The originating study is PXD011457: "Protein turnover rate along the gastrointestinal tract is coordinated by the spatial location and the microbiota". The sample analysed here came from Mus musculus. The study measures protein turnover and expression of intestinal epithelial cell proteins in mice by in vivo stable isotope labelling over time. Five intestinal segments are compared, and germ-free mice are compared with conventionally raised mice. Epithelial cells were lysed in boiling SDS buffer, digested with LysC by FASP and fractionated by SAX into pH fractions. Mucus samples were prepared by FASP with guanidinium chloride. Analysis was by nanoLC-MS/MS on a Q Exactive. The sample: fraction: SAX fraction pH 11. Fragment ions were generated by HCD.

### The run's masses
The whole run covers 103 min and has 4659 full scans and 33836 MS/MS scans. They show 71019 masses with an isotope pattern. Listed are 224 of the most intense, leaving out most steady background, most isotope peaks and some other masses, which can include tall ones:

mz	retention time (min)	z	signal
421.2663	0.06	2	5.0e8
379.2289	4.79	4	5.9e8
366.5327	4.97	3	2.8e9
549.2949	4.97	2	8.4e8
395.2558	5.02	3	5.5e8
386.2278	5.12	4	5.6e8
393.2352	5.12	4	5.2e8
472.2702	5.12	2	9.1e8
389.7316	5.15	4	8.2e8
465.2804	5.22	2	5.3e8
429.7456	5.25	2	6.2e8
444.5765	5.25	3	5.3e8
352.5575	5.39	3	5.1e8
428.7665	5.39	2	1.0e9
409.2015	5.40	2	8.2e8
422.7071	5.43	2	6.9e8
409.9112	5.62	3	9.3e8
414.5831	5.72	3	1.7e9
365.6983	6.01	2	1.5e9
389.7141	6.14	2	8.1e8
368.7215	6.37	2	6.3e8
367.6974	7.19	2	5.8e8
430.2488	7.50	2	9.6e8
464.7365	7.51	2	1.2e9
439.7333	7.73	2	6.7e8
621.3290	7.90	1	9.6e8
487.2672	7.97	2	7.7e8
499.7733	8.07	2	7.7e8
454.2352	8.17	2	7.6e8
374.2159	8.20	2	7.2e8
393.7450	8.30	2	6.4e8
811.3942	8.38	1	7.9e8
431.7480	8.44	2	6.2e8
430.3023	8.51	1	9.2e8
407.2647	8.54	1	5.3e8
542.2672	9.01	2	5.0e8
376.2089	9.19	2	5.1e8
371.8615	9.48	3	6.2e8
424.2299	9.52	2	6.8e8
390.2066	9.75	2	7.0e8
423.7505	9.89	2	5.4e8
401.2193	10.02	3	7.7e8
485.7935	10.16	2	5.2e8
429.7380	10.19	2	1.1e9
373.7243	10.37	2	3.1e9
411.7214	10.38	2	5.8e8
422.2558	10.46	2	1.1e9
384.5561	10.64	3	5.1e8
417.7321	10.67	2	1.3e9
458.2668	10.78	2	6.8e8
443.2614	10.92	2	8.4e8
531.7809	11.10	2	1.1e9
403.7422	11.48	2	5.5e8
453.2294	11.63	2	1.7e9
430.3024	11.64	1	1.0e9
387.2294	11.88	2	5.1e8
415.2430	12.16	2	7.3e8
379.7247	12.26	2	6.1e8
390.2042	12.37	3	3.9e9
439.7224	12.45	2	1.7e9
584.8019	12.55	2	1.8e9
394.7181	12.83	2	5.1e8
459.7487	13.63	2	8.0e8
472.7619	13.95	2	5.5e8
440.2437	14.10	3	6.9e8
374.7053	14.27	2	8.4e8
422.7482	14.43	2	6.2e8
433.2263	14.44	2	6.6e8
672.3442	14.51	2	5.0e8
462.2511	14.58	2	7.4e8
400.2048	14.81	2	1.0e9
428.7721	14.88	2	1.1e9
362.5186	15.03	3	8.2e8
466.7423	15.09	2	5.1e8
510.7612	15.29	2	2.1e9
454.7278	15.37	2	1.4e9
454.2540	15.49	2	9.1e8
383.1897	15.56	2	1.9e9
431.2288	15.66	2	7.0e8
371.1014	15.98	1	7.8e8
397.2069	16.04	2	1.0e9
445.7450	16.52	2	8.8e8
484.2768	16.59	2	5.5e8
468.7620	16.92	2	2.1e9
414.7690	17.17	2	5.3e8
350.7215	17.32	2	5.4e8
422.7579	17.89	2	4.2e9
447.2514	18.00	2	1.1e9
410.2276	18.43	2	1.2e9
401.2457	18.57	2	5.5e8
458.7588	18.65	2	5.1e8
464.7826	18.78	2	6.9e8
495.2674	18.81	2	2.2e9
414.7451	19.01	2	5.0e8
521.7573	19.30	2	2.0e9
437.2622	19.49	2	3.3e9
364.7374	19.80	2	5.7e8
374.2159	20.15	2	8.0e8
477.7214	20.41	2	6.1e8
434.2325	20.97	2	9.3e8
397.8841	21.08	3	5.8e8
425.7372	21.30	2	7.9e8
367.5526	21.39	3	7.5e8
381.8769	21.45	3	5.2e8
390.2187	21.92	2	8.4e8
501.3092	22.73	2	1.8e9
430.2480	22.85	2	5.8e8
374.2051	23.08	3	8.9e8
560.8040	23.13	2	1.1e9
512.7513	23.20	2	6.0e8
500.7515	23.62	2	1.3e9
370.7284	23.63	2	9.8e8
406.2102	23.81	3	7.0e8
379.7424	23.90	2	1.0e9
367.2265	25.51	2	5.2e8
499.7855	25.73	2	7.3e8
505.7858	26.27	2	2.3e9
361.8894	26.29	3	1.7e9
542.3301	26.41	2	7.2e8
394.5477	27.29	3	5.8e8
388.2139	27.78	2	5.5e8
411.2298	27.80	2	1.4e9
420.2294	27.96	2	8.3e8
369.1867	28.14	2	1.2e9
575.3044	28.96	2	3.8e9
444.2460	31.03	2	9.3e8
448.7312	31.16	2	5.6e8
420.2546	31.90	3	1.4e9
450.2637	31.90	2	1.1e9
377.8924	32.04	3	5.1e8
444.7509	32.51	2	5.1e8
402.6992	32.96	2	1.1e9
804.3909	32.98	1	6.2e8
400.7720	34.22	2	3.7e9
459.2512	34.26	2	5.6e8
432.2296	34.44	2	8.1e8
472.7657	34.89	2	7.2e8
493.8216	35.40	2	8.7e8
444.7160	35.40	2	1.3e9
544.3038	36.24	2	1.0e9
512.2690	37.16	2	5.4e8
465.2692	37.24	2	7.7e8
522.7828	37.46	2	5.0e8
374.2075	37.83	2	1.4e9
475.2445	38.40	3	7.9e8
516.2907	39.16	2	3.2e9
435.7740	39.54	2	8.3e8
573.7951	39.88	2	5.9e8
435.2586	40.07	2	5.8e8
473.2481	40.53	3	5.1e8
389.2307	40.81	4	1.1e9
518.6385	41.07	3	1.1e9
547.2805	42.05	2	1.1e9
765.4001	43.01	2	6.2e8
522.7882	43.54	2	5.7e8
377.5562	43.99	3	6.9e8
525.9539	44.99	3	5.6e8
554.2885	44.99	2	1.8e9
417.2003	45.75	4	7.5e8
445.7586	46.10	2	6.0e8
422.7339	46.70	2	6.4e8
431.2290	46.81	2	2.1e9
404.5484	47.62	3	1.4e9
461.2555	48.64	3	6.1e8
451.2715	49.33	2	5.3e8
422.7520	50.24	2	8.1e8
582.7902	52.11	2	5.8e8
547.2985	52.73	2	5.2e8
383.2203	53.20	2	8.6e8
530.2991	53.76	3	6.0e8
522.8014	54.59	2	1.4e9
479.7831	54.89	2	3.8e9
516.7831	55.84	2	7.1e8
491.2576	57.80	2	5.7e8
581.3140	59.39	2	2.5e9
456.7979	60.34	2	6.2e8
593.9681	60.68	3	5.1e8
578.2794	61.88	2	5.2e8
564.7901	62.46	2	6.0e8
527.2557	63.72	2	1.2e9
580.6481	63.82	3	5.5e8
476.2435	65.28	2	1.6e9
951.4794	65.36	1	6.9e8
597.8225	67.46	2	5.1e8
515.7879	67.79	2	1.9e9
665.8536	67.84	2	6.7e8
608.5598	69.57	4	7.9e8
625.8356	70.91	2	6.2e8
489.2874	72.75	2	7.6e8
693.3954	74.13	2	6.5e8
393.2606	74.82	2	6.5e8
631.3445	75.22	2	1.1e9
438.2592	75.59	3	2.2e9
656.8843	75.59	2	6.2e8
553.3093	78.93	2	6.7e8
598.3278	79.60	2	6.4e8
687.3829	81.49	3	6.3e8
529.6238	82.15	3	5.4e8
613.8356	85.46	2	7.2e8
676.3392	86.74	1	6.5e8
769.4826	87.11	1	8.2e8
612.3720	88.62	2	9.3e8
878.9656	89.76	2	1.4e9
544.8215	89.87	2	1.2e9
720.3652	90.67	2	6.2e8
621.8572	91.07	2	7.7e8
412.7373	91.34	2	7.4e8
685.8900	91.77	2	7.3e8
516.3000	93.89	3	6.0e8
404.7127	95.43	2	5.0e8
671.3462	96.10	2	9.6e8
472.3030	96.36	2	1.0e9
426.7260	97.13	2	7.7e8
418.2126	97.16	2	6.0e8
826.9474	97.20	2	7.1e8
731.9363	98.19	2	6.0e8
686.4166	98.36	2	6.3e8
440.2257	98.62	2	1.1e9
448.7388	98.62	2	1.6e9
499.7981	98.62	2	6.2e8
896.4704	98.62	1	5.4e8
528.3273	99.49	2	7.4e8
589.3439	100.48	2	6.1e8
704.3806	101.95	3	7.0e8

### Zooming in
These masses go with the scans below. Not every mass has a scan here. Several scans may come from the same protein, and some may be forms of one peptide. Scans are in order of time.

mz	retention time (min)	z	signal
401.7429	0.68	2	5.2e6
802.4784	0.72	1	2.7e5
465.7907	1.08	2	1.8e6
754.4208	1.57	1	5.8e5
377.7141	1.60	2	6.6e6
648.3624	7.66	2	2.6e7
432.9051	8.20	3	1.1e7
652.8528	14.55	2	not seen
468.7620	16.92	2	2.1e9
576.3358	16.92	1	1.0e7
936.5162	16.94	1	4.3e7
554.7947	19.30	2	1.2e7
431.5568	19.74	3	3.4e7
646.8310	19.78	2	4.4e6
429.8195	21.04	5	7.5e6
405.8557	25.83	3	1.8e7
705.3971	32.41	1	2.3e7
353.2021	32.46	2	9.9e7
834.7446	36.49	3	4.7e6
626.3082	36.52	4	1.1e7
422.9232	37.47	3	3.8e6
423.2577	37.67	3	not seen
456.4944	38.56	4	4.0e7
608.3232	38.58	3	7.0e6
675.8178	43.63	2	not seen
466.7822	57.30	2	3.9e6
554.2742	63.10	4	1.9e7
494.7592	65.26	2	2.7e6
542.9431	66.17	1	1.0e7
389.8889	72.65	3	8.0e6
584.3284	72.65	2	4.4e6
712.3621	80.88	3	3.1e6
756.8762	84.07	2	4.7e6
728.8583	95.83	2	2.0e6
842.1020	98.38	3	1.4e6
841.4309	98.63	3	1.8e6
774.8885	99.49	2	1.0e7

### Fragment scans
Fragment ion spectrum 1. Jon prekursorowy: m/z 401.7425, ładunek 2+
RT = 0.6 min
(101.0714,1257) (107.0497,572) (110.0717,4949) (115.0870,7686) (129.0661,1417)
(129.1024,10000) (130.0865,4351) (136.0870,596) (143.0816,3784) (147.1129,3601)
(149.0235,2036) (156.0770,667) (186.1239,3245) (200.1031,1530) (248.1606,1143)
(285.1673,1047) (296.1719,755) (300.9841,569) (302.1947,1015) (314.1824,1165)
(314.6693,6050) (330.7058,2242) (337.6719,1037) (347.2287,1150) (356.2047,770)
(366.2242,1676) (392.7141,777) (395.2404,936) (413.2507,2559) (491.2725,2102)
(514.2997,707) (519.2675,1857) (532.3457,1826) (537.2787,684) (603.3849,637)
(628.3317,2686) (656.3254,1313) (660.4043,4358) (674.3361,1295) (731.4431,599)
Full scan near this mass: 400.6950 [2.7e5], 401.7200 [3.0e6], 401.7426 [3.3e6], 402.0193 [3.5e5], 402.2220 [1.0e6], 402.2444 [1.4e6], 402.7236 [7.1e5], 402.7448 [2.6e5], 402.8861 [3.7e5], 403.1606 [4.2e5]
Top hit: AAGAGKVTK - 0.99
Source protein: Elongation factor 1-alpha 1 (Eef1a1, P10126)
Labelled peaks:
y1	147.1129
y2	248.1606
y3	347.2287
y5	532.3457
y6	603.3849
y6 2+	302.1947
y7	660.4043
y7 2+	330.7058
y8	731.4431
y8 2+	366.2242
b2	143.0816
b3	200.1031
y1-H2O	129.1024
y1-NH3	130.0865
a2	115.0870
internal-GK	186.1239
internal-GAGK	314.1824
Probable co-eluting peptide: AGRAYHK (2+), giving b2 129.0661, b3 285.1673, b4 356.2047, b5 519.2675, b6 656.3254

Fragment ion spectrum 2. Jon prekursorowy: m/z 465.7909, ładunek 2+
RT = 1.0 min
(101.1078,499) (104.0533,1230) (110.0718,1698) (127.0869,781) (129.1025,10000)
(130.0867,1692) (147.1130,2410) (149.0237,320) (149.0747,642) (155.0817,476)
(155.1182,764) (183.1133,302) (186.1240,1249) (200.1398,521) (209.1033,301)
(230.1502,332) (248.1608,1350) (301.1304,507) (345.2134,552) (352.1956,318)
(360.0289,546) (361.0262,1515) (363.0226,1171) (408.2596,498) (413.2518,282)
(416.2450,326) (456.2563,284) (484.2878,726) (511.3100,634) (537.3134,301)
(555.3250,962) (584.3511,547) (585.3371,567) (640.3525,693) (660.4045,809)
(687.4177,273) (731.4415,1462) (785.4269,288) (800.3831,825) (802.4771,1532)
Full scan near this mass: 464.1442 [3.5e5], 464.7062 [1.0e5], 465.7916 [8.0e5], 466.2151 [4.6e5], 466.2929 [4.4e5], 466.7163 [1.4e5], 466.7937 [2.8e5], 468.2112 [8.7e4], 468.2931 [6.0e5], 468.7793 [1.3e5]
Compared with scan 1, this peptide measures about 128.10 Da heavier. Recurring here: scan 1's y1, y2, y7 and y8.
Top hit: KAAGAGKVTK - 0.99
Source protein: Elongation factor 1-alpha 1 (Eef1a1, P10126)
Labelled peaks:
y1	147.1130
y2	248.1608
y7	660.4045
y8	731.4415
y9	802.4771
b2	200.1398
b6	456.2563
b7	584.3511
y1-H2O	129.1025
y1-NH3	130.0867
y2-H2O	230.1502
b2-NH3	183.1133
a1	101.1078

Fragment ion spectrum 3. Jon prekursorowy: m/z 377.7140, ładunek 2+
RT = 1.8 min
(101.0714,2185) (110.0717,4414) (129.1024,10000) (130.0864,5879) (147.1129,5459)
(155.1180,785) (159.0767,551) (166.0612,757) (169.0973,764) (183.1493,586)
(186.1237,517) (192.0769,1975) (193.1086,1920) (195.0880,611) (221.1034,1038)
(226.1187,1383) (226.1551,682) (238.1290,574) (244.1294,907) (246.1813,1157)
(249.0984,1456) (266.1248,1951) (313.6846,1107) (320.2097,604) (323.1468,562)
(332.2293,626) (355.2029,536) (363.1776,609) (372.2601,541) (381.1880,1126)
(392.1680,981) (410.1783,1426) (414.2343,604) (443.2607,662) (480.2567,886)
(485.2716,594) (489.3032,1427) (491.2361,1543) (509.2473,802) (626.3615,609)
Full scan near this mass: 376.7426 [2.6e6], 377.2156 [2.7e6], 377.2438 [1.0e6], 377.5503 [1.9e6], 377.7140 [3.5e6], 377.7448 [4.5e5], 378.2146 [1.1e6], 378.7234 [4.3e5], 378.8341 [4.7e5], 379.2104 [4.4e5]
Top hit: (cam)-AHGSVVK - 0.90
Source protein: Cytochrome c oxidase subunit 4 isoform 1, mitochondrial (Cox4i1, P19783)
Labelled peaks:
y1	147.1129
y2	246.1813
y5	489.3032
y6	626.3615
y6 2+	313.6846
b2	266.1248
b3	323.1468
b4	410.1783
b5	509.2473
y1-H2O	129.1024
y1-NH3	130.0864
b4-H2O	392.1680
b5-H2O	491.2361
a1	101.0714
a2	238.1290
internal-HG	195.0880
internal-GSV-H2O	226.1187
internal-GSV	244.1294
internal-HGSV	381.1880
H immonium	110.0717

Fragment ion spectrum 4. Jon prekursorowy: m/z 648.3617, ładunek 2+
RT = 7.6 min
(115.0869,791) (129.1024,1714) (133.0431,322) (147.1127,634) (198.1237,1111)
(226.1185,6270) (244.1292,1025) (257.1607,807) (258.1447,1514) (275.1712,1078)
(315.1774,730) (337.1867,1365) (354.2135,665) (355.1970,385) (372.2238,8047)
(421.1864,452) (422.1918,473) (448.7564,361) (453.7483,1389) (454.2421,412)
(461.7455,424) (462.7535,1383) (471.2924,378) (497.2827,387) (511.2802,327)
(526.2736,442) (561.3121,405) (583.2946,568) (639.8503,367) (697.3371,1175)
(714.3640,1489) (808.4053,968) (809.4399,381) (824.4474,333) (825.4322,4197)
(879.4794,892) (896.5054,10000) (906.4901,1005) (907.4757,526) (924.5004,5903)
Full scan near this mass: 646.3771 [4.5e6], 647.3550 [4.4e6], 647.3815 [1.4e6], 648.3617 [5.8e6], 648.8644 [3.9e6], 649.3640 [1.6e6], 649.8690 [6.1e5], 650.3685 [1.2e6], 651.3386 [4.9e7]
Top hit: RSAPGGGNKVPQK - 0.99
Source protein: Nucleophosmin (Npm1, Q61937)
Labelled peaks:
y1	147.1127
y2	275.1712
y3	372.2238
y4	471.2924
b3	315.1774
b6	526.2736
b7	583.2946
b8	697.3371
b9	825.4322
b10	924.5004
b10 2+	462.7535
b11 2+	511.2802
y1-H2O	129.1024
y2-H2O	257.1607
y2-NH3	258.1447
y3-H2O	354.2135
y3-NH3	355.1970
y12-H2O 2+	561.3121
b9-NH3	808.4053
b10-H2O	906.4901
b10-NH3	907.4757
b10-H2O 2+	453.7483
b10-NH3 2+	454.2421
a10	896.5054
prec-NH3 2+	639.8503
internal-PQ-CO	198.1237
internal-PQ	226.1185

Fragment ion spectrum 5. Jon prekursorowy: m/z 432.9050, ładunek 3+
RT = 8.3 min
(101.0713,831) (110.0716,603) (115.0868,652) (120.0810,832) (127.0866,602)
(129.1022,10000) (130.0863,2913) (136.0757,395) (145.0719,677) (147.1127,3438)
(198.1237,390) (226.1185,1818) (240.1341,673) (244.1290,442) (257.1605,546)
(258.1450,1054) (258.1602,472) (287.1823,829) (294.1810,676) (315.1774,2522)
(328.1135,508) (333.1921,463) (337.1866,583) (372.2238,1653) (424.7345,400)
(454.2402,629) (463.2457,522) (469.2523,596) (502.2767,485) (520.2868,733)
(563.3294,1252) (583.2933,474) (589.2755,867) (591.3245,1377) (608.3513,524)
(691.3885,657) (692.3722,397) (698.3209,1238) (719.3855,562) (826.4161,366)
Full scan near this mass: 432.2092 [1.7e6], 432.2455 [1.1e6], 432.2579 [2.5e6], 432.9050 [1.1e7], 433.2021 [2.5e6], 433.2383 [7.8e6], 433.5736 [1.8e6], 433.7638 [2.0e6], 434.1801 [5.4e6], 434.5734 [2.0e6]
Relative to scan 4, the neutral mass is about 0.98 Da heavier. The peaks in common include scan 4's b3, b7, y1 and y3. Shifted by that mass, divided by the ion's charge: that scan's b8 to 698.3209, b9 to 826.4161, b10 2+ to 463.2457.
Top hit: RSAPGGGN(deam)KVPQK - 0.99
Source protein: Nucleophosmin (Npm1, Q61937)
Labelled peaks:
y1	147.1127
y3	372.2238
b3	315.1774
b5	469.2523
b7	583.2933
b8	698.3209
b9	826.4161
b10 2+	463.2457
y1-H2O	129.1022
y1-NH3	130.0863
y2-H2O	257.1605
y2-NH3	258.1450
b10-H2O 2+	454.2402
a3	287.1823
internal-APG	226.1185
Q immonium	101.0713

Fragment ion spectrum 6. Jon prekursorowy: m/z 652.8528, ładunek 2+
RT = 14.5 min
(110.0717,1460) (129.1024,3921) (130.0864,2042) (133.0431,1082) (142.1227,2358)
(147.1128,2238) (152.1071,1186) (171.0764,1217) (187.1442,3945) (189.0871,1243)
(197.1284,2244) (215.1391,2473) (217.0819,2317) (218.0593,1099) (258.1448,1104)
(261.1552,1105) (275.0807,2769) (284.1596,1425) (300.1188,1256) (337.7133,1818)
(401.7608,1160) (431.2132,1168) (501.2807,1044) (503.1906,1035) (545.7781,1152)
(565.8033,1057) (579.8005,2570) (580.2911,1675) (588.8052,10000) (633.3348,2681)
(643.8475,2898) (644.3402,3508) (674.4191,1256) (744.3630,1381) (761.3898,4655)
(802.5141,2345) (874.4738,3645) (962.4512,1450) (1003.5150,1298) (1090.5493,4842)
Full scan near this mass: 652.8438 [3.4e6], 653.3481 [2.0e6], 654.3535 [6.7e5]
Top hit: unknown

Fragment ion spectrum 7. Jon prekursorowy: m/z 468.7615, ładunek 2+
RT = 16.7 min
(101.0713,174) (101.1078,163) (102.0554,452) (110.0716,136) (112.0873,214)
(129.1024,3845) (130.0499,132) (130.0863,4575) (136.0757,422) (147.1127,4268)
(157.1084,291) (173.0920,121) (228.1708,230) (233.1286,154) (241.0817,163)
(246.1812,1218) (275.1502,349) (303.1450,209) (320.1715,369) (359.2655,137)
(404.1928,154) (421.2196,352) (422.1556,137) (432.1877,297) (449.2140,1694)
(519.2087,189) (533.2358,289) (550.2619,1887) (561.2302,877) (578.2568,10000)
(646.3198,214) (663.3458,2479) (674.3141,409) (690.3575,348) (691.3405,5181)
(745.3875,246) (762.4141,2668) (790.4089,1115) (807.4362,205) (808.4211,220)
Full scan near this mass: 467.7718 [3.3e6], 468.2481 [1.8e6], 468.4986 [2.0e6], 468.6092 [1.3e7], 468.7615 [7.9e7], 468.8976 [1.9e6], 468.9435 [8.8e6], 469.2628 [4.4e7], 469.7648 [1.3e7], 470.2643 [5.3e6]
Top hit: RYEEIVK - 0.99
Source protein: Elongation factor 1-alpha 1 (Eef1a1, P10126)
Labelled peaks:
y1	147.1127
y2	246.1812
y3	359.2655
b2	320.1715
b3	449.2140
b4	578.2568
b5	691.3405
b6	790.4089
y1-H2O	129.1024
y1-NH3	130.0863
y2-H2O	228.1708
b2-NH3	303.1450
b3-NH3	432.1877
b4-NH3	561.2302
b5-NH3	674.3141
a3	421.2196
a4	550.2619
a5	663.3458
a6	762.4141
internal-YEE	422.1556
K immonium	101.1078
E immonium	102.0554
R-NH3 immonium	112.0873
Y immonium	136.0757

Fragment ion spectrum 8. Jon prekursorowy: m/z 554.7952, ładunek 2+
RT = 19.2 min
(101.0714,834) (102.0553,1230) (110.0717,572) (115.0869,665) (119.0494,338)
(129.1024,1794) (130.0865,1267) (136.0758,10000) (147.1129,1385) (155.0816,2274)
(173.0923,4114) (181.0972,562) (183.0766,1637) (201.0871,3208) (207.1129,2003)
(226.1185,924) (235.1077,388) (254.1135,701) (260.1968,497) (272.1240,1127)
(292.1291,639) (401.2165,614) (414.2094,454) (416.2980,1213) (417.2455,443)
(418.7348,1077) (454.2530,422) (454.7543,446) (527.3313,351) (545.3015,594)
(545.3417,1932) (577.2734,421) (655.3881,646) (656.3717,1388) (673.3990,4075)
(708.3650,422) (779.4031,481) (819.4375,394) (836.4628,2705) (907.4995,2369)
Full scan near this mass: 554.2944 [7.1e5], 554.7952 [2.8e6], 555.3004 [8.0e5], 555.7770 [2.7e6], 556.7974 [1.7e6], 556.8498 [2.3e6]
Top hit: no peptide assigned

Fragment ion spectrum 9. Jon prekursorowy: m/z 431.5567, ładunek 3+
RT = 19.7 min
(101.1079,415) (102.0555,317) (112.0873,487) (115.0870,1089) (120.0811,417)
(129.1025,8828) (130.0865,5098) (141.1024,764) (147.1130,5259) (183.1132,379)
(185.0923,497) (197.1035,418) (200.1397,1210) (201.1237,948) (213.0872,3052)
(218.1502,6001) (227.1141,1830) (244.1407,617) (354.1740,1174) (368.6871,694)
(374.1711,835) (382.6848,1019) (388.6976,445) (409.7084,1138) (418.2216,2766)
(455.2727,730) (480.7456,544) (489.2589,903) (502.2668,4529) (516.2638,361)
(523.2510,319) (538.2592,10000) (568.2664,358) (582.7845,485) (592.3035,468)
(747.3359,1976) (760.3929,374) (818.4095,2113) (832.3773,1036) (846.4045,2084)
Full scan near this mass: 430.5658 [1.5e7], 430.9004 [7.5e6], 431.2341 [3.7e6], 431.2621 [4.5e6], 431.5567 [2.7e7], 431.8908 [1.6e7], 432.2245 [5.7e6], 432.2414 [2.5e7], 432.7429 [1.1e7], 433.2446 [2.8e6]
Top hit: SRFC(cam)RGVPDAK - 0.99
Source protein: Large ribosomal subunit protein uL16 (Rpl10, Q6ZWV3) (or a close relative)
Labelled peaks:
y1	147.1130
y2	218.1502
b2	244.1407
b5 2+	354.1740
b6 2+	382.6848
b8 2+	480.7456
b9 2+	538.2592
y1-H2O	129.1025
y1-NH3	130.0865
y2-H2O	200.1397
y2-NH3	201.1237
y9-H2O 2+	516.2638
b2-NH3	227.1141
b6-NH3	747.3359
b6-NH3 2+	374.1711
b7-NH3	846.4045
internal-PD-CO	185.0923
internal-PD	213.0872
K immonium	101.1079
R-NH3 immonium	112.0873
F immonium	120.0811

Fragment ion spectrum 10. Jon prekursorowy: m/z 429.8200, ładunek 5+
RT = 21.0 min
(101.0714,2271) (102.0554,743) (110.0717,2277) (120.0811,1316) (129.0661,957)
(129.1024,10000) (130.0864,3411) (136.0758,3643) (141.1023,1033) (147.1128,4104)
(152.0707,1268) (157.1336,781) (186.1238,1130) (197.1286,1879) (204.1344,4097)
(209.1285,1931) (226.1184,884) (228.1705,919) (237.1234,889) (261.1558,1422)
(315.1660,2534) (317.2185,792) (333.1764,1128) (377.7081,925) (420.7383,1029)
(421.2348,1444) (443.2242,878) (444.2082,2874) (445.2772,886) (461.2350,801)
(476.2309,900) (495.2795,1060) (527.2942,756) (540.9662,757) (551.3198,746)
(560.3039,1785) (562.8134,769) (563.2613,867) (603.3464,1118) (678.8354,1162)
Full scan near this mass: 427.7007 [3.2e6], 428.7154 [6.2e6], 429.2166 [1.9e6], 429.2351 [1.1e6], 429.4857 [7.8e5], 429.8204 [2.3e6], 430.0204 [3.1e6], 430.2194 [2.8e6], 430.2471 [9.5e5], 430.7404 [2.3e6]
Top hit: TSQLRRHMQMSSQEALNK - 0.60 / other - 0.40
Source protein: Voltage-dependent R-type calcium channel subunit alpha-1E (Cacna1e, Q61290), if the peptide is right
Labelled peaks:
y1	147.1128
y2	261.1558
y4	445.2772
b11 2+	678.8354
y1-H2O	129.1024
y1-NH3	130.0864
Q immonium	101.0714
E immonium	102.0554
H immonium	110.0717

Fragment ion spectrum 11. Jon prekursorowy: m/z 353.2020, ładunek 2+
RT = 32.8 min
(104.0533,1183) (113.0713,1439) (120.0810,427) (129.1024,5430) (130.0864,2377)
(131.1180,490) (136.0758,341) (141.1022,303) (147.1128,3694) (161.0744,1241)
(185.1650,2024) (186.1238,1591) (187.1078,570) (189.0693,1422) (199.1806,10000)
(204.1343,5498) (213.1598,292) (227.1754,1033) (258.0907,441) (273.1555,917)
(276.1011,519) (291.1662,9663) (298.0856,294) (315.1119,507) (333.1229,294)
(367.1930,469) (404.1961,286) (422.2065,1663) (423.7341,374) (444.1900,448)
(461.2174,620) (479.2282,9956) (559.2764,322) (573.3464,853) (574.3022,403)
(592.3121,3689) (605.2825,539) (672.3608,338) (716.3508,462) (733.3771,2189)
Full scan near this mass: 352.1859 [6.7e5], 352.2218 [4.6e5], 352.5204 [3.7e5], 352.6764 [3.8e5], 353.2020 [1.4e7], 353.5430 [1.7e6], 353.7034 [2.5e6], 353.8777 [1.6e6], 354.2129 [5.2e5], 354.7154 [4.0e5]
Top hit: LLGMSGK - 0.99
Source protein: Nucleophosmin (Npm1, Q61937)
Labelled peaks:
y1	147.1128
y2	204.1343
y3	291.1662
y4	422.2065
y5	479.2282
y6	592.3121
b2	227.1754
y1-H2O	129.1024
y1-NH3	130.0864
y2-H2O	186.1238
y2-NH3	187.1078
y3-H2O	273.1555
y4-H2O	404.1961
y5-H2O	461.2174
y6-H2O	574.3022
a2	199.1806
internal-GM-CO	161.0744
internal-GM	189.0693
internal-GMS-H2O	258.0907
internal-GMS	276.1011
internal-GMSG	333.1229
M immonium	104.0533

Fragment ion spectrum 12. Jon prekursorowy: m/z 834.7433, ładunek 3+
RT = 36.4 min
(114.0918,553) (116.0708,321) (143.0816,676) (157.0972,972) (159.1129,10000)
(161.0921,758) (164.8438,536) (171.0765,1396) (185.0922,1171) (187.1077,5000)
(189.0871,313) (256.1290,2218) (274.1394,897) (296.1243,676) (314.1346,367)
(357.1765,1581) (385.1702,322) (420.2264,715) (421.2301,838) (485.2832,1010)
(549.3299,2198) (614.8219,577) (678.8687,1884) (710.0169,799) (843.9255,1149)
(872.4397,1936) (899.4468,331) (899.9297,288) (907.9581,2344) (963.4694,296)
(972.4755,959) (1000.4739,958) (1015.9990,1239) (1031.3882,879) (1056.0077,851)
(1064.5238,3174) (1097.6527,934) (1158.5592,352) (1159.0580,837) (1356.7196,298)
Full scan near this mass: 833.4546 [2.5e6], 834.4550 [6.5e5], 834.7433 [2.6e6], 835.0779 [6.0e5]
Top hit: SVSTPSEAGSQDSGDGAVGSRRGPIK - 0.90
Source protein: Cytoplasmic dynein 1 intermediate chain 2 (Dync1i2, O88487)
Labelled peaks:
y11	1097.6527
y11 2+	549.3299
y14	1356.7196
y14 2+	678.8687
y17 2+	843.9255
y18 2+	872.4397
y19 2+	907.9581
y20 2+	972.4755
y21 2+	1015.9990
y22 2+	1064.5238
y24 2+	1158.5592
b2	187.1077
b3	274.1394
y19-NH3 2+	899.4468
y20-H2O 2+	963.4694
y22-NH3 2+	1056.0077
b3-H2O	256.1290
b4-H2O	357.1765
a2	159.1129
internal-VG	157.0972
internal-ST-CO	161.0921
internal-ST-H2O	171.0765
internal-PS	185.0922
internal-ST	189.0871
internal-PSE-H2O	296.1243
internal-PSE	314.1346
internal-PSEA	385.1702
y24 2+ isotope	1159.0580

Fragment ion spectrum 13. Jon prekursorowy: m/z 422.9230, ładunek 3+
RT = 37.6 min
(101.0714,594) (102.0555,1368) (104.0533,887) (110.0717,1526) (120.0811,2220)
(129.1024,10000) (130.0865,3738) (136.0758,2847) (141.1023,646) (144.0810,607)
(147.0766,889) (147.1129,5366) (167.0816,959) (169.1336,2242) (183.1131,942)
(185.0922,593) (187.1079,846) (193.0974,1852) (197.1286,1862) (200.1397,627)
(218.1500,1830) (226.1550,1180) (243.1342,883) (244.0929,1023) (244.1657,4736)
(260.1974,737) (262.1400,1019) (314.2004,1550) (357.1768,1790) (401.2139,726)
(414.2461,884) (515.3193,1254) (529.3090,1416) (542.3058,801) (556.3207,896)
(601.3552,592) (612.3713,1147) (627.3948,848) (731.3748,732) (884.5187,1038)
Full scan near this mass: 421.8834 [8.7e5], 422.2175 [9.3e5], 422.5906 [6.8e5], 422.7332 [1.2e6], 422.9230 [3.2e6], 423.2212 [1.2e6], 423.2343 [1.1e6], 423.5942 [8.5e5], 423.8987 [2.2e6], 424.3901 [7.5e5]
Top hit: VSARQLPPSIAK - 0.99
Source protein: Ubiquinone biosynthesis monooxygenase COQ6, mitochondrial (Coq6, Q8R1S0)
Labelled peaks:
y1	147.1129
y2	218.1500
y5	515.3193
y6	612.3713
b2	187.1079
b4	414.2461
b5	542.3058
y1-H2O	129.1024
y1-NH3	130.0865
y2-H2O	200.1397
Q immonium	101.0714

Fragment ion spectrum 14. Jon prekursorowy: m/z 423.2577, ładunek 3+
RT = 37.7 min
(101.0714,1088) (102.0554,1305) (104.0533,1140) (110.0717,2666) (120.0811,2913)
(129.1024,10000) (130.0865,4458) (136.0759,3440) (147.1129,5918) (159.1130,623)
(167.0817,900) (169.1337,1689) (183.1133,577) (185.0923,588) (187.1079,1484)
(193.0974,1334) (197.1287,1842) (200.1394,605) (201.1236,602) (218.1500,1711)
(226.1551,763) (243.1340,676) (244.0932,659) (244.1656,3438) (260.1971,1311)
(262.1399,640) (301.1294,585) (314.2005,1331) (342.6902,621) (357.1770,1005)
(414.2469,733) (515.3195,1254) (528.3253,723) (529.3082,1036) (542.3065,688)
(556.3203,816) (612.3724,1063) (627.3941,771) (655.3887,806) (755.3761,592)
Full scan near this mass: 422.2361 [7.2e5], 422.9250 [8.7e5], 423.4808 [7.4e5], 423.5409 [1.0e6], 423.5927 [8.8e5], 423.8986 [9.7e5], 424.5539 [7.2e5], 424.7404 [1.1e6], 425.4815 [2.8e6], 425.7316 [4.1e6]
Top hit: VSARQLPPSIAK picked at isotope +1 - 0.99
Source protein: Ubiquinone biosynthesis monooxygenase COQ6, mitochondrial (Coq6, Q8R1S0)
Labelled peaks:
y1	147.1129
y2	218.1500
y5	515.3195
y6	612.3724
b2	187.1079
b4	414.2469
b5	542.3065
b6	655.3887
y1-H2O	129.1024
y1-NH3	130.0865
y2-H2O	200.1394
y2-NH3	201.1236
a2	159.1130
a6	627.3941
Q immonium	101.0714

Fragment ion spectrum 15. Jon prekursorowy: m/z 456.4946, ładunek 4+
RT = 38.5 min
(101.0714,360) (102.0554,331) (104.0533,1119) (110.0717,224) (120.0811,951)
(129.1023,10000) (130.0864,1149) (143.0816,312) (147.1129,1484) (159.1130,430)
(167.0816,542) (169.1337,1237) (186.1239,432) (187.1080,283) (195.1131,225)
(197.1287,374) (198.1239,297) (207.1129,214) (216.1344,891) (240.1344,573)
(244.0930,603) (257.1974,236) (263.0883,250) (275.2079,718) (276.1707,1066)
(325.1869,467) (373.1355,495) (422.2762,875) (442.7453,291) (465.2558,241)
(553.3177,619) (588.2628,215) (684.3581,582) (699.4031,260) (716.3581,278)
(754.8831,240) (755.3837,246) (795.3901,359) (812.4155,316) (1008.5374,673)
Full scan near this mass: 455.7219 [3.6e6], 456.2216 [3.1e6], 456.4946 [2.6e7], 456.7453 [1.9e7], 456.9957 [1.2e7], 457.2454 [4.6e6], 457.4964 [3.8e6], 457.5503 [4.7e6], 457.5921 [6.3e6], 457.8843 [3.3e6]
Top hit: VSKNEEKPVQMMFKK - 0.99
Source protein: Serpin B6 (Serpinb6, Q60854)
Labelled peaks:
y1	147.1129
y2	275.2079
y3	422.2762
y4	553.3177
y5	684.3581
y6	812.4155
y8	1008.5374
y12 2+	754.8831
b2	187.1080
y1-H2O	129.1023
y1-NH3	130.0864
y2-H2O	257.1974
y6-NH3	795.3901
a2	159.1130
internal-PVQ	325.1869
internal-NEE	373.1355
Q immonium	101.0714
E immonium	102.0554
M immonium	104.0533
F immonium	120.0811
y12 2+ isotope	755.3837

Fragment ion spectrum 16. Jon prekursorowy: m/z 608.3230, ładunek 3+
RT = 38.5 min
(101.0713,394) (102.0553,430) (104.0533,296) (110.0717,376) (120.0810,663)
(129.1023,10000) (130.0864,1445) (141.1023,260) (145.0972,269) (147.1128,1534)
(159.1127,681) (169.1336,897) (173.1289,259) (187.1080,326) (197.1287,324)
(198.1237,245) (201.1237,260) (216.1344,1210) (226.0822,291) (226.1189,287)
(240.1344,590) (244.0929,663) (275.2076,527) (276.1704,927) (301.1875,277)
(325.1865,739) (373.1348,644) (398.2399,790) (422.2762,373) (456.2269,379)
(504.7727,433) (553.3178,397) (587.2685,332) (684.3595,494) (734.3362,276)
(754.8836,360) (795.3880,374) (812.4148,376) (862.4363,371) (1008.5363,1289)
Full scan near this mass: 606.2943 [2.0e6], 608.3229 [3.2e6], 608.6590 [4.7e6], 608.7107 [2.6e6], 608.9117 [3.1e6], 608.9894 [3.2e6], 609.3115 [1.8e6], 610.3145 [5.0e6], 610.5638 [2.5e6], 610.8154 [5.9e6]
The same neutral mass as scan 15, at another charge and at about the same time. Recurring here: that scan's y1, y2, y3, y4, y5, y6, y8 and y12 2+.
Top hit: VSKNEEKPVQMMFKK - 0.99
Source protein: Serpin B6 (Serpinb6, Q60854)
Labelled peaks:
y1	147.1128
y2	275.2076
y3	422.2762
y4	553.3178
y5	684.3595
y6	812.4148
y8	1008.5363
y8 2+	504.7727
y12 2+	754.8836
b2	187.1080
y1-H2O	129.1023
y1-NH3	130.0864
y6-NH3	795.3880
a2	159.1127
internal-PVQ	325.1865
internal-NEE	373.1348
internal-PVQM	456.2269
internal-PVQMM	587.2685
internal-PVQMMF	734.3362
Q immonium	101.0713
E immonium	102.0553
M immonium	104.0533
F immonium	120.0810

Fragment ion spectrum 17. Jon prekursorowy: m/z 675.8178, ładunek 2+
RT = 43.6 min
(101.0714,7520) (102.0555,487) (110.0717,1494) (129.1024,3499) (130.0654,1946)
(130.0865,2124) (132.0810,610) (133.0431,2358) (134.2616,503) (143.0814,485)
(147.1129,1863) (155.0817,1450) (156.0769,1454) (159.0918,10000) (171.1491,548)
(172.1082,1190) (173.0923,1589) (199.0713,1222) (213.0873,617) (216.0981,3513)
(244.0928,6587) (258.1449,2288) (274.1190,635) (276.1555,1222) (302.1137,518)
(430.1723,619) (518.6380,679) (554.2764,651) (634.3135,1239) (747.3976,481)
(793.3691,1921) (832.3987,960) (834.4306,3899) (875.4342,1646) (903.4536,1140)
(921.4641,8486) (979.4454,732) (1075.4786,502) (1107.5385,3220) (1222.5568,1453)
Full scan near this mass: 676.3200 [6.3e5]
Top hit: (cam)-ADWSSLSRDEK - 0.70 / other - 0.30
Source protein: Cytochrome c oxidase subunit 4 isoform 1, mitochondrial (Cox4i1, P19783), if the peptide is right
Labelled peaks:
y1	147.1129
y2	276.1555
y5	634.3135
y6	747.3976
y7	834.4306
y8	921.4641
y9	1107.5385
y9 2+	554.2764
b2	244.0928
b3	430.1723
b9	1075.4786
y1-H2O	129.1024
y1-NH3	130.0865
y2-H2O	258.1449
y8-H2O	903.4536
a1	101.0714
a2	216.0981
internal-WS	274.1190
internal-DW	302.1137
E immonium	102.0555
W immonium	159.0918

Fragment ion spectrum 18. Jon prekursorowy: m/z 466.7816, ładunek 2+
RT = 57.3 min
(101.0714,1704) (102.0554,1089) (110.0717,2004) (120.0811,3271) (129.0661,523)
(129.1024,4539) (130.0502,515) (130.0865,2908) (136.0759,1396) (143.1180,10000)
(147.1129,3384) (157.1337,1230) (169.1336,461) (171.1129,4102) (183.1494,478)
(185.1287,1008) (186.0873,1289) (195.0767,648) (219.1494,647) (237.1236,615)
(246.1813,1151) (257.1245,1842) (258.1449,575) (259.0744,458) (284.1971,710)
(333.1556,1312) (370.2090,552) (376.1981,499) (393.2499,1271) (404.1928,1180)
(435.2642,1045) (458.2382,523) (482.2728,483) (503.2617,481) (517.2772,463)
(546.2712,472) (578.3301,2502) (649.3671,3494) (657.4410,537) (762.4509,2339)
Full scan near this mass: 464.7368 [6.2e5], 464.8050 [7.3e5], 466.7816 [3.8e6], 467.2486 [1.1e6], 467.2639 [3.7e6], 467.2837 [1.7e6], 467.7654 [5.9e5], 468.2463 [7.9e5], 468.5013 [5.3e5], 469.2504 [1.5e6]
Top hit: AVLAGQFVK - 0.99
Source protein: Mucosa-associated lymphoid tissue lymphoma translocation protein 1 homolog (Malt1, Q2TBA3)
Labelled peaks:
y1	147.1129
y2	246.1813
y3	393.2499
y5	578.3301
y6	649.3671
y7	762.4509
b2	171.1129
b3	284.1971
y1-H2O	129.1024
y1-NH3	130.0865
a2	143.1180
internal-AG	129.0661
internal-LA-CO	157.1337
internal-LA	185.1287
internal-GQ	186.0873
internal-AGQ	257.1245
internal-GQF	333.1556
internal-LAGQ	370.2090
internal-AGQF	404.1928
Q immonium	101.0714
F immonium	120.0811

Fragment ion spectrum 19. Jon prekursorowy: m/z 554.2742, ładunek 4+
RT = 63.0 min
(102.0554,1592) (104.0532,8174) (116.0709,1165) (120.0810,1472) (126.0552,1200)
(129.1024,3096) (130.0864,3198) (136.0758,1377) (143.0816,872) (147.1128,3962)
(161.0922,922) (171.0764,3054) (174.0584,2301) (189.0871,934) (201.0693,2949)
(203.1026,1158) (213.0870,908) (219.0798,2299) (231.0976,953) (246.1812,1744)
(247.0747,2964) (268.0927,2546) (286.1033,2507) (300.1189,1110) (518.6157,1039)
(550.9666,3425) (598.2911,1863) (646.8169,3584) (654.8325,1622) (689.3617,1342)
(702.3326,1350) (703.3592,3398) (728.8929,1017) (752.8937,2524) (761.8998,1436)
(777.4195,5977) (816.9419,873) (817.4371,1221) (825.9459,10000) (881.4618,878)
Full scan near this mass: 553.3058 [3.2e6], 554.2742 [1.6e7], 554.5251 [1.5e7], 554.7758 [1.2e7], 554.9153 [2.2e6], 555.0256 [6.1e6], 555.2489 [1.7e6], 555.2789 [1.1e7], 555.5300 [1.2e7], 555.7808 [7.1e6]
Top hit: MDSTEPPYSQK(me)RYEEIVK - 0.20 / MDSTEPPYSQKR(me)YEEIVK - 0.10 / other - 0.70
Source protein: Elongation factor 1-alpha 1 (Eef1a1, P10126), if the peptide is right
Labelled peaks for the first candidate:
y1	147.1128
y2	246.1812
y11 2+	728.8929
y12 2+	777.4195
y12 3+	518.6157
y13 2+	825.9459
y13 3+	550.9666
b2	247.0747
y1-H2O	129.1024
y1-NH3	130.0864
y13-H2O 2+	816.9419
y13-NH3 2+	817.4371
y14-H2O 2+	881.4618
a2	219.0798
internal-ST-CO	161.0922
internal-ST-H2O	171.0764
internal-ST	189.0871
internal-TE-CO	203.1026
internal-TE-H2O	213.0870
internal-TE	231.0976
E immonium	102.0554
M immonium	104.0532
Y immonium	136.0758

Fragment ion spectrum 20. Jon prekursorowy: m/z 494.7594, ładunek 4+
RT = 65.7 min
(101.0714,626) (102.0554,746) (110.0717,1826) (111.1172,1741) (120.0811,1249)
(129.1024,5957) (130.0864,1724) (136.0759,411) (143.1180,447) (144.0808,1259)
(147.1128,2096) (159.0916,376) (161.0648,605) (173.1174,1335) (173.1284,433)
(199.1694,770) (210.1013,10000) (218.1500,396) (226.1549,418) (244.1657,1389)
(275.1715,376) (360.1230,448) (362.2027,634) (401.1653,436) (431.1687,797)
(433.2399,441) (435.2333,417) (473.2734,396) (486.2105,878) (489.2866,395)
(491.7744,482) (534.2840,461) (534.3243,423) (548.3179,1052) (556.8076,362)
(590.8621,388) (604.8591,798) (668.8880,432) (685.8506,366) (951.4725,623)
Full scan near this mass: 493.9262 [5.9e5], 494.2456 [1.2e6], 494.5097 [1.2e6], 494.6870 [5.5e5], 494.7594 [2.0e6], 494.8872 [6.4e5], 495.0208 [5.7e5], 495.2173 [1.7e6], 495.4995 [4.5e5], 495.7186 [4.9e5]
Top hit: unidentified

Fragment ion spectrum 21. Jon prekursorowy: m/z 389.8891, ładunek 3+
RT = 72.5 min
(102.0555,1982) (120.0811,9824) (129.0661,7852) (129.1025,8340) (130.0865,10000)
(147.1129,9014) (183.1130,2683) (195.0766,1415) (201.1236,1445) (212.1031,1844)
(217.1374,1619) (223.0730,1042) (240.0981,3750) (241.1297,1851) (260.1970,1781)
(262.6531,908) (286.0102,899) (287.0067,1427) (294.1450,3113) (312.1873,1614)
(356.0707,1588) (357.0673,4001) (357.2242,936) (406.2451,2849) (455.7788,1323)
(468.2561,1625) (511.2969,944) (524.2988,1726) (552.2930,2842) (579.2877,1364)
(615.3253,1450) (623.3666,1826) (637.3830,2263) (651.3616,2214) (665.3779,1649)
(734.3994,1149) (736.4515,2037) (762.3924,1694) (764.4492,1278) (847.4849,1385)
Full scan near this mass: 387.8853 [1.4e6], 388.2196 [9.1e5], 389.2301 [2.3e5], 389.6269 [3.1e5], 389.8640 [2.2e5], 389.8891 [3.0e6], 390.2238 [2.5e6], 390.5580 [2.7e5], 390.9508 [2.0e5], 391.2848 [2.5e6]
Top hit: EQVTRFFLK - 0.99
Source protein: Heat shock 70 kDa protein 4L (Hspa4l, P48722)
Labelled peaks:
y1	147.1129
y2	260.1970
y6 2+	406.2451
y7 2+	455.7788
y1-H2O	129.1025
y1-NH3	130.0865
y8-NH3 2+	511.2969
b2-H2O	240.0981
a1	102.0555
internal-VTR	357.2242
internal-TRFF	552.2930
F immonium	120.0811

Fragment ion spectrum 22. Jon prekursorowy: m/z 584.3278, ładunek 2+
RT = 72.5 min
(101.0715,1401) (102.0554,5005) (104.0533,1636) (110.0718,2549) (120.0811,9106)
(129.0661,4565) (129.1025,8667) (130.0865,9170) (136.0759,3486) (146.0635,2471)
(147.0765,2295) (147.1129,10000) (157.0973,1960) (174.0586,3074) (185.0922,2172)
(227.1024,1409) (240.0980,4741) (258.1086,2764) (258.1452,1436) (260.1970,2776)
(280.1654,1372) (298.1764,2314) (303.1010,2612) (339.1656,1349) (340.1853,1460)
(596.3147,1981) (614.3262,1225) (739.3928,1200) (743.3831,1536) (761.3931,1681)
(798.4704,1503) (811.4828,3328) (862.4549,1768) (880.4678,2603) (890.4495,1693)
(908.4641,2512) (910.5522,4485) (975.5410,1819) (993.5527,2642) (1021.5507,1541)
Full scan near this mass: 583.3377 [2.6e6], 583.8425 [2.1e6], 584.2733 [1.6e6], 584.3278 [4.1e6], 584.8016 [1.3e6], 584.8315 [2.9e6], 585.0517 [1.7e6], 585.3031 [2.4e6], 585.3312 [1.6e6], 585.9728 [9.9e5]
Top hit: EQVTRFFLK - 0.99
Source protein: Heat shock 70 kDa protein 4L (Hspa4l, P48722)
Labelled peaks:
y1	147.1129
y2	260.1970
y6	811.4828
y7	910.5522
b2	258.1086
b5	614.3262
b6	761.3931
b7	908.4641
b8	1021.5507
y1-H2O	129.1025
y1-NH3	130.0865
b2-H2O	240.0980
b3-H2O	339.1656
b5-H2O	596.3147
b6-H2O	743.3831
b7-H2O	890.4495
a1	102.0554
a7	880.4678
a8	993.5527
Q immonium	101.0715
F immonium	120.0811

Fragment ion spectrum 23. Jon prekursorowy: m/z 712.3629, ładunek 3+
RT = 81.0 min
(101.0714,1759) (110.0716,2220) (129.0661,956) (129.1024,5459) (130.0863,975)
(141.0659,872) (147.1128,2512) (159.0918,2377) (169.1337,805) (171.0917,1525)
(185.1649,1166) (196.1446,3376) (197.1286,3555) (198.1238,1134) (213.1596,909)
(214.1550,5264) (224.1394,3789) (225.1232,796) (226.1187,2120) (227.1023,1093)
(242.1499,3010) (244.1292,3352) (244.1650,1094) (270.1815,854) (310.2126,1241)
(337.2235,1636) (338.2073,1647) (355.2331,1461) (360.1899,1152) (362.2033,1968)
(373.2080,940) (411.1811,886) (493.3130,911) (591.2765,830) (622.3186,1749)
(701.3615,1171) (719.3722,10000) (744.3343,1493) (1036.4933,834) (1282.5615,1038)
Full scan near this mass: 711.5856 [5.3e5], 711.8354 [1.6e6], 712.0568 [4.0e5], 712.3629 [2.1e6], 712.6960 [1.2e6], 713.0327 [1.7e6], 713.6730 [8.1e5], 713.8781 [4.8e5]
Top hit: QLIVGVN(deam)KMDSTEPPYSQK - 0.80 / QLIVGVNKMDSTEPPYSQK picked at isotope +1 - 0.05 / other - 0.15
Source protein: Elongation factor 1-alpha 1 (Eef1a1, P10126)
Labelled peaks for the first candidate:
y1	147.1128
y3	362.2033
y5	622.3186
y6	719.3722
y6 2+	360.1899
y9	1036.4933
y11	1282.5615
b2	242.1499
b3	355.2331
y1-H2O	129.1024
y1-NH3	130.0863
y6-H2O	701.3615
b2-H2O	224.1394
b2-NH3	225.1232
b3-H2O	337.2235
b3-NH3	338.2073
b5-H2O	493.3130
a1	101.0714
a2	214.1550
internal-IV-CO	185.1649
internal-IV	213.1596
internal-EP	227.1023
internal-N(deam)K	244.1292
internal-IVG	270.1815

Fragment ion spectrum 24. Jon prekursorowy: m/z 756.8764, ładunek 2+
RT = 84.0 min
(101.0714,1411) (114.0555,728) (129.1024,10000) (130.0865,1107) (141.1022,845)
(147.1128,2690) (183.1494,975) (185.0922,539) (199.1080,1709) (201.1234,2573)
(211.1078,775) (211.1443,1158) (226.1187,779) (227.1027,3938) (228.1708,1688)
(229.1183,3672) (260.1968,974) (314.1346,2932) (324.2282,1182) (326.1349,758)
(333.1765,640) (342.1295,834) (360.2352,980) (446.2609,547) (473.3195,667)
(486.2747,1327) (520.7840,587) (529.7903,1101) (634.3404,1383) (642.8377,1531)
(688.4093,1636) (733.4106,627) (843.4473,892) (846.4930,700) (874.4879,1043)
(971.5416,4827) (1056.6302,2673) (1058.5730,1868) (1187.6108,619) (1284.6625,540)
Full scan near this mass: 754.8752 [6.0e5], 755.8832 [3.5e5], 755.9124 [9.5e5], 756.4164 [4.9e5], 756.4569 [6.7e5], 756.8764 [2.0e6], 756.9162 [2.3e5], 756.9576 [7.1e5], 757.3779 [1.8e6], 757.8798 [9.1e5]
Top hit: (ac)-ADPESPWSQIGRK - 0.99
Source protein: StAR-related lipid transfer protein 4 (Stard4, Q99JV5)
Labelled peaks:
y1	147.1128
y3	360.2352
y4	473.3195
y6	688.4093
y7	874.4879
y8	971.5416
y8 2+	486.2747
y9	1058.5730
y9 2+	529.7903
y10	1187.6108
y11	1284.6625
y11 2+	642.8377
b1	114.0555
b3	326.1349
y1-H2O	129.1024
y1-NH3	130.0865
y9-H2O 2+	520.7840
internal-PES	314.1346
internal-DPE	342.1295
Q immonium	101.0714
Probable co-eluting peptide: EVVKPLLVSTLGEK (2+), giving b2 229.1183, y3 333.1765, y4 446.2609, y6 634.3404, y7 733.4106, y8 846.4930, y10 1056.6302

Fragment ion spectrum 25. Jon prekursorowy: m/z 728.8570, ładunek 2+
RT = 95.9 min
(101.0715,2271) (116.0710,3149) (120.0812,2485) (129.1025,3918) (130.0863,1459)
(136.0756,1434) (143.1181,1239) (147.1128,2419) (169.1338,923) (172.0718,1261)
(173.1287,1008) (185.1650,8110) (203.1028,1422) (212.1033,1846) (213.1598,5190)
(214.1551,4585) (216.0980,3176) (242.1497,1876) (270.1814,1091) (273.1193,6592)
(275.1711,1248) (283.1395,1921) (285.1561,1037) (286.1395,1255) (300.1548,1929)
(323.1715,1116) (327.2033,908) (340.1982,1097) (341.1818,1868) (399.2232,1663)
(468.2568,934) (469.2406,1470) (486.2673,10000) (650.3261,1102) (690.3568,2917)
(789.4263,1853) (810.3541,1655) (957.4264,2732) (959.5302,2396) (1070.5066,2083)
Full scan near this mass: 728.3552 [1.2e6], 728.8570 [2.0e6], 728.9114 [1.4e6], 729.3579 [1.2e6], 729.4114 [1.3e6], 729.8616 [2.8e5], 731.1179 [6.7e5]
Top hit: TNGILFC(cam)GRFSSP picked at isotope +1 - 0.99
Source protein: Serpin B6 (Serpinb6, Q60854)
Labelled peaks:
y1	116.0710
y2	203.1028
y6	650.3261
y7	810.3541
y8	957.4264
y9	1070.5066
b2	216.0980
b3	273.1193
internal-NGI	285.1561
F immonium	120.0812

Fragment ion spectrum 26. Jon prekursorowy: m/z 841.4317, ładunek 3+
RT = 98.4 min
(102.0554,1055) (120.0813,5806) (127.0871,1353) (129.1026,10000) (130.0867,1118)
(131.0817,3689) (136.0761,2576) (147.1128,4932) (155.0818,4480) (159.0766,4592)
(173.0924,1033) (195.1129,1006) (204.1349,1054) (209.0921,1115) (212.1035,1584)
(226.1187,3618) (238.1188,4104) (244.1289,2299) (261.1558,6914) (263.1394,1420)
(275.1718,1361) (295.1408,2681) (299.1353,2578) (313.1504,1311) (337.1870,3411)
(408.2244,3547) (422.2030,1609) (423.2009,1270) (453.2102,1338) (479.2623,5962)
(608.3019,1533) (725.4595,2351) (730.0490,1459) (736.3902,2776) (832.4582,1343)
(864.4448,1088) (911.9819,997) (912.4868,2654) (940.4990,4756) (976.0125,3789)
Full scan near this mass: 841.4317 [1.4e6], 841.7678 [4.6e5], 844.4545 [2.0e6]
Top hit: SATGPGTAGGSVISRTQSSLVEAFNK - 0.90
Source protein: Zinc finger protein 687 (Znf687, Q9D2D7)
Labelled peaks:
y1	147.1128
y2	261.1558
y2 2+	131.0817
y3	408.2244
y4	479.2623
y5	608.3019
y17 2+	911.9819
y18 2+	940.4990
y19 2+	976.0125
b2	159.0766
y1-H2O	129.1026
y1-NH3	130.0867
y2-NH3	244.1289
b4-H2O	299.1353
b6-H2O	453.2102
internal-GP-CO	127.0871
internal-GP	155.0818
internal-AT	173.0924
internal-GPG	212.1035
internal-TGPG	313.1504
E immonium	102.0554
F immonium	120.0813

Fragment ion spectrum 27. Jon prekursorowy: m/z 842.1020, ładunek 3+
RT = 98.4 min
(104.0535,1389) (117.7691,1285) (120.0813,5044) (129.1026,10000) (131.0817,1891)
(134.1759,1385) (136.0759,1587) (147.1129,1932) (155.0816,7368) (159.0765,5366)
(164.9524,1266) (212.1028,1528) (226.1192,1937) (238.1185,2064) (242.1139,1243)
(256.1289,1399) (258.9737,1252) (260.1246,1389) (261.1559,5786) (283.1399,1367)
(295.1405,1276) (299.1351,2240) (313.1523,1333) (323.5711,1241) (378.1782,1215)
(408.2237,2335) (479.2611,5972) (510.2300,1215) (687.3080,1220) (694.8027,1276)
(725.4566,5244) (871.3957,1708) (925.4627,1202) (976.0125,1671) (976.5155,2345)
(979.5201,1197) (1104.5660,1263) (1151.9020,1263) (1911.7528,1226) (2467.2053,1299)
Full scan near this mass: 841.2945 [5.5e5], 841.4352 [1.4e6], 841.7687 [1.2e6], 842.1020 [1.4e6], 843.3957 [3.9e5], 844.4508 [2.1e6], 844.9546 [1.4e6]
Top hit: SATGPGTAGGSVISRTQSSLVEAFNK picked at isotope +2 - 0.90
Source protein: Zinc finger protein 687 (Znf687, Q9D2D7)
Labelled peaks:
y1	147.1129
y2	261.1559
y2 2+	131.0817
y3	408.2237
y4	479.2611
y19 2+	976.0125
b2	159.0765
b3	260.1246
y1-H2O	129.1026
y9-H2O	976.5155
y10-H2O	1104.5660
b3-H2O	242.1139
b4-H2O	299.1351
internal-GP	155.0816
internal-GPG	212.1028
internal-TGP-H2O	238.1185
internal-TGP	256.1289
internal-TGPG	313.1523
F immonium	120.0813

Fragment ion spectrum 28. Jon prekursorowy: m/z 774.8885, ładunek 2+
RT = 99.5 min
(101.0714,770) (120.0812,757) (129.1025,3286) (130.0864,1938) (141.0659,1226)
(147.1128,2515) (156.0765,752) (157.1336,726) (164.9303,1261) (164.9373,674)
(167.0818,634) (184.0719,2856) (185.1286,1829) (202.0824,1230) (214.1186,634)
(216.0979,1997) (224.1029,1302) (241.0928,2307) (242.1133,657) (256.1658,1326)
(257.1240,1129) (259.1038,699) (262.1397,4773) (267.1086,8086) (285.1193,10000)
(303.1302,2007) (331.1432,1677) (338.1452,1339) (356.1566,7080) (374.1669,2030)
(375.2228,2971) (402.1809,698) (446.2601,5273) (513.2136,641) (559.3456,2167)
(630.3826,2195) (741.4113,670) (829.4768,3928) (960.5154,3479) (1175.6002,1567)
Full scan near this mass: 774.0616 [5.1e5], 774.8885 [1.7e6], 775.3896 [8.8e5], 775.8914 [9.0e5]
Top hit: (carb)-GTTASQMAQALALDK - 0.90
Source protein: Serpin B6 (Serpinb6, Q60854)
Labelled peaks:
y1	147.1128
y2	262.1397
y3	375.2228
y4	446.2601
y5	559.3456
y6	630.3826
y8	829.4768
y9	960.5154
y11	1175.6002
b2	202.0824
b3	303.1302
b4	374.1669
y1-H2O	129.1025
y1-NH3	130.0864
y7-NH3	741.4113
b2-H2O	184.0719
b3-H2O	285.1193
b4-H2O	356.1566
internal-AL-CO	157.1336
internal-AL	185.1286
internal-SQ	216.0979
internal-ALA	256.1658
internal-QMA	331.1432
internal-MAQA	402.1809
Q immonium	101.0714

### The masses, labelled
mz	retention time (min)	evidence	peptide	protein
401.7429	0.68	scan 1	AAGAGKVTK	Eef1a1
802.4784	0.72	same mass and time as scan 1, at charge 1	AAGAGKVTK	Eef1a1
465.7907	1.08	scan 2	KAAGAGKVTK	Eef1a1
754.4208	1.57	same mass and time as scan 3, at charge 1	(cam)-AHGSVVK	Cox4i1
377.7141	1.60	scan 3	(cam)-AHGSVVK	Cox4i1
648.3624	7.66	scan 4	RSAPGGGNKVPQK	Npm1
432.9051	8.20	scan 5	RSAPGGGN(deam)KVPQK	Npm1
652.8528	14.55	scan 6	not assigned	-
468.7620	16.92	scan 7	RYEEIVK	Eef1a1
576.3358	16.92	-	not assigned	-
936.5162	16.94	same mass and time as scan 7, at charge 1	RYEEIVK	Eef1a1
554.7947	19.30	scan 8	not assigned	-
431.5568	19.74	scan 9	SRFC(cam)RGVPDAK	Rpl10 (or a close relative)
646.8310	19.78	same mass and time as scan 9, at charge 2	SRFC(cam)RGVPDAK	Rpl10 (or a close relative)
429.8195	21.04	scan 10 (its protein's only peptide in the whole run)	TSQLRRHMQMSSQEALNK (uncertain)	Cacna1e, if the peptide is right (rests on one peptide)
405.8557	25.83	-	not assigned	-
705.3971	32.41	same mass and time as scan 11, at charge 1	LLGMSGK	Npm1
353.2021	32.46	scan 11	LLGMSGK	Npm1
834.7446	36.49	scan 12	SVSTPSEAGSQDSGDGAVGSRRGPIK	Dync1i2
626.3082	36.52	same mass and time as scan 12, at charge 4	SVSTPSEAGSQDSGDGAVGSRRGPIK	Dync1i2
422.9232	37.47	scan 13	VSARQLPPSIAK	Coq6
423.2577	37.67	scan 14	VSARQLPPSIAK picked at isotope +1	Coq6
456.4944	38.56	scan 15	VSKNEEKPVQMMFKK	Serpinb6
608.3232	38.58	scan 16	VSKNEEKPVQMMFKK	Serpinb6
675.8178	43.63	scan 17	(cam)-ADWSSLSRDEK (uncertain)	Cox4i1, if the peptide is right
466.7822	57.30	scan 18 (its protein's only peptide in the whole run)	AVLAGQFVK	Malt1 (rests on one peptide)
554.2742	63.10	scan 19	MDSTEPPYSQK(me)RYEEIVK (only a guess)	Eef1a1, if the peptide is right
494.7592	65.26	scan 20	not assigned	-
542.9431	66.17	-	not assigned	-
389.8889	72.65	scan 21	EQVTRFFLK	Hspa4l
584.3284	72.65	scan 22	EQVTRFFLK	Hspa4l
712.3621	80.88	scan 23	QLIVGVN(deam)KMDSTEPPYSQK (uncertain)	Eef1a1
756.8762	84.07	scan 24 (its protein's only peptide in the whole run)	(ac)-ADPESPWSQIGRK	Stard4 (rests on one peptide)
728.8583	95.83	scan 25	TNGILFC(cam)GRFSSP picked at isotope +1	Serpinb6
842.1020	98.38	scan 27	SATGPGTAGGSVISRTQSSLVEAFNK picked at isotope +2	Znf687
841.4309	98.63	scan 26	SATGPGTAGGSVISRTQSSLVEAFNK	Znf687
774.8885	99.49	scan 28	(carb)-GTTASQMAQALALDK	Serpinb6

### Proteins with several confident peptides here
- Scans 1, 2, 7 and 23: 4 peptides of Elongation factor 1-alpha 1 (Eef1a1, P10126). These scans cover residues 147-172 and 444-453 of its 462 residues. Scan 19 may belong here too.
- Scans 4, 5 and 11: 2 peptides of Nucleophosmin (Npm1, Q61937). These scans cover residues 135-154 of its 292 residues.
- Scans 15, 16, 25 and 28: 3 peptides of Serpin B6 (Serpinb6, Q60854). These scans cover residues 47-61, 191-205 and 366-378 of its 378 residues.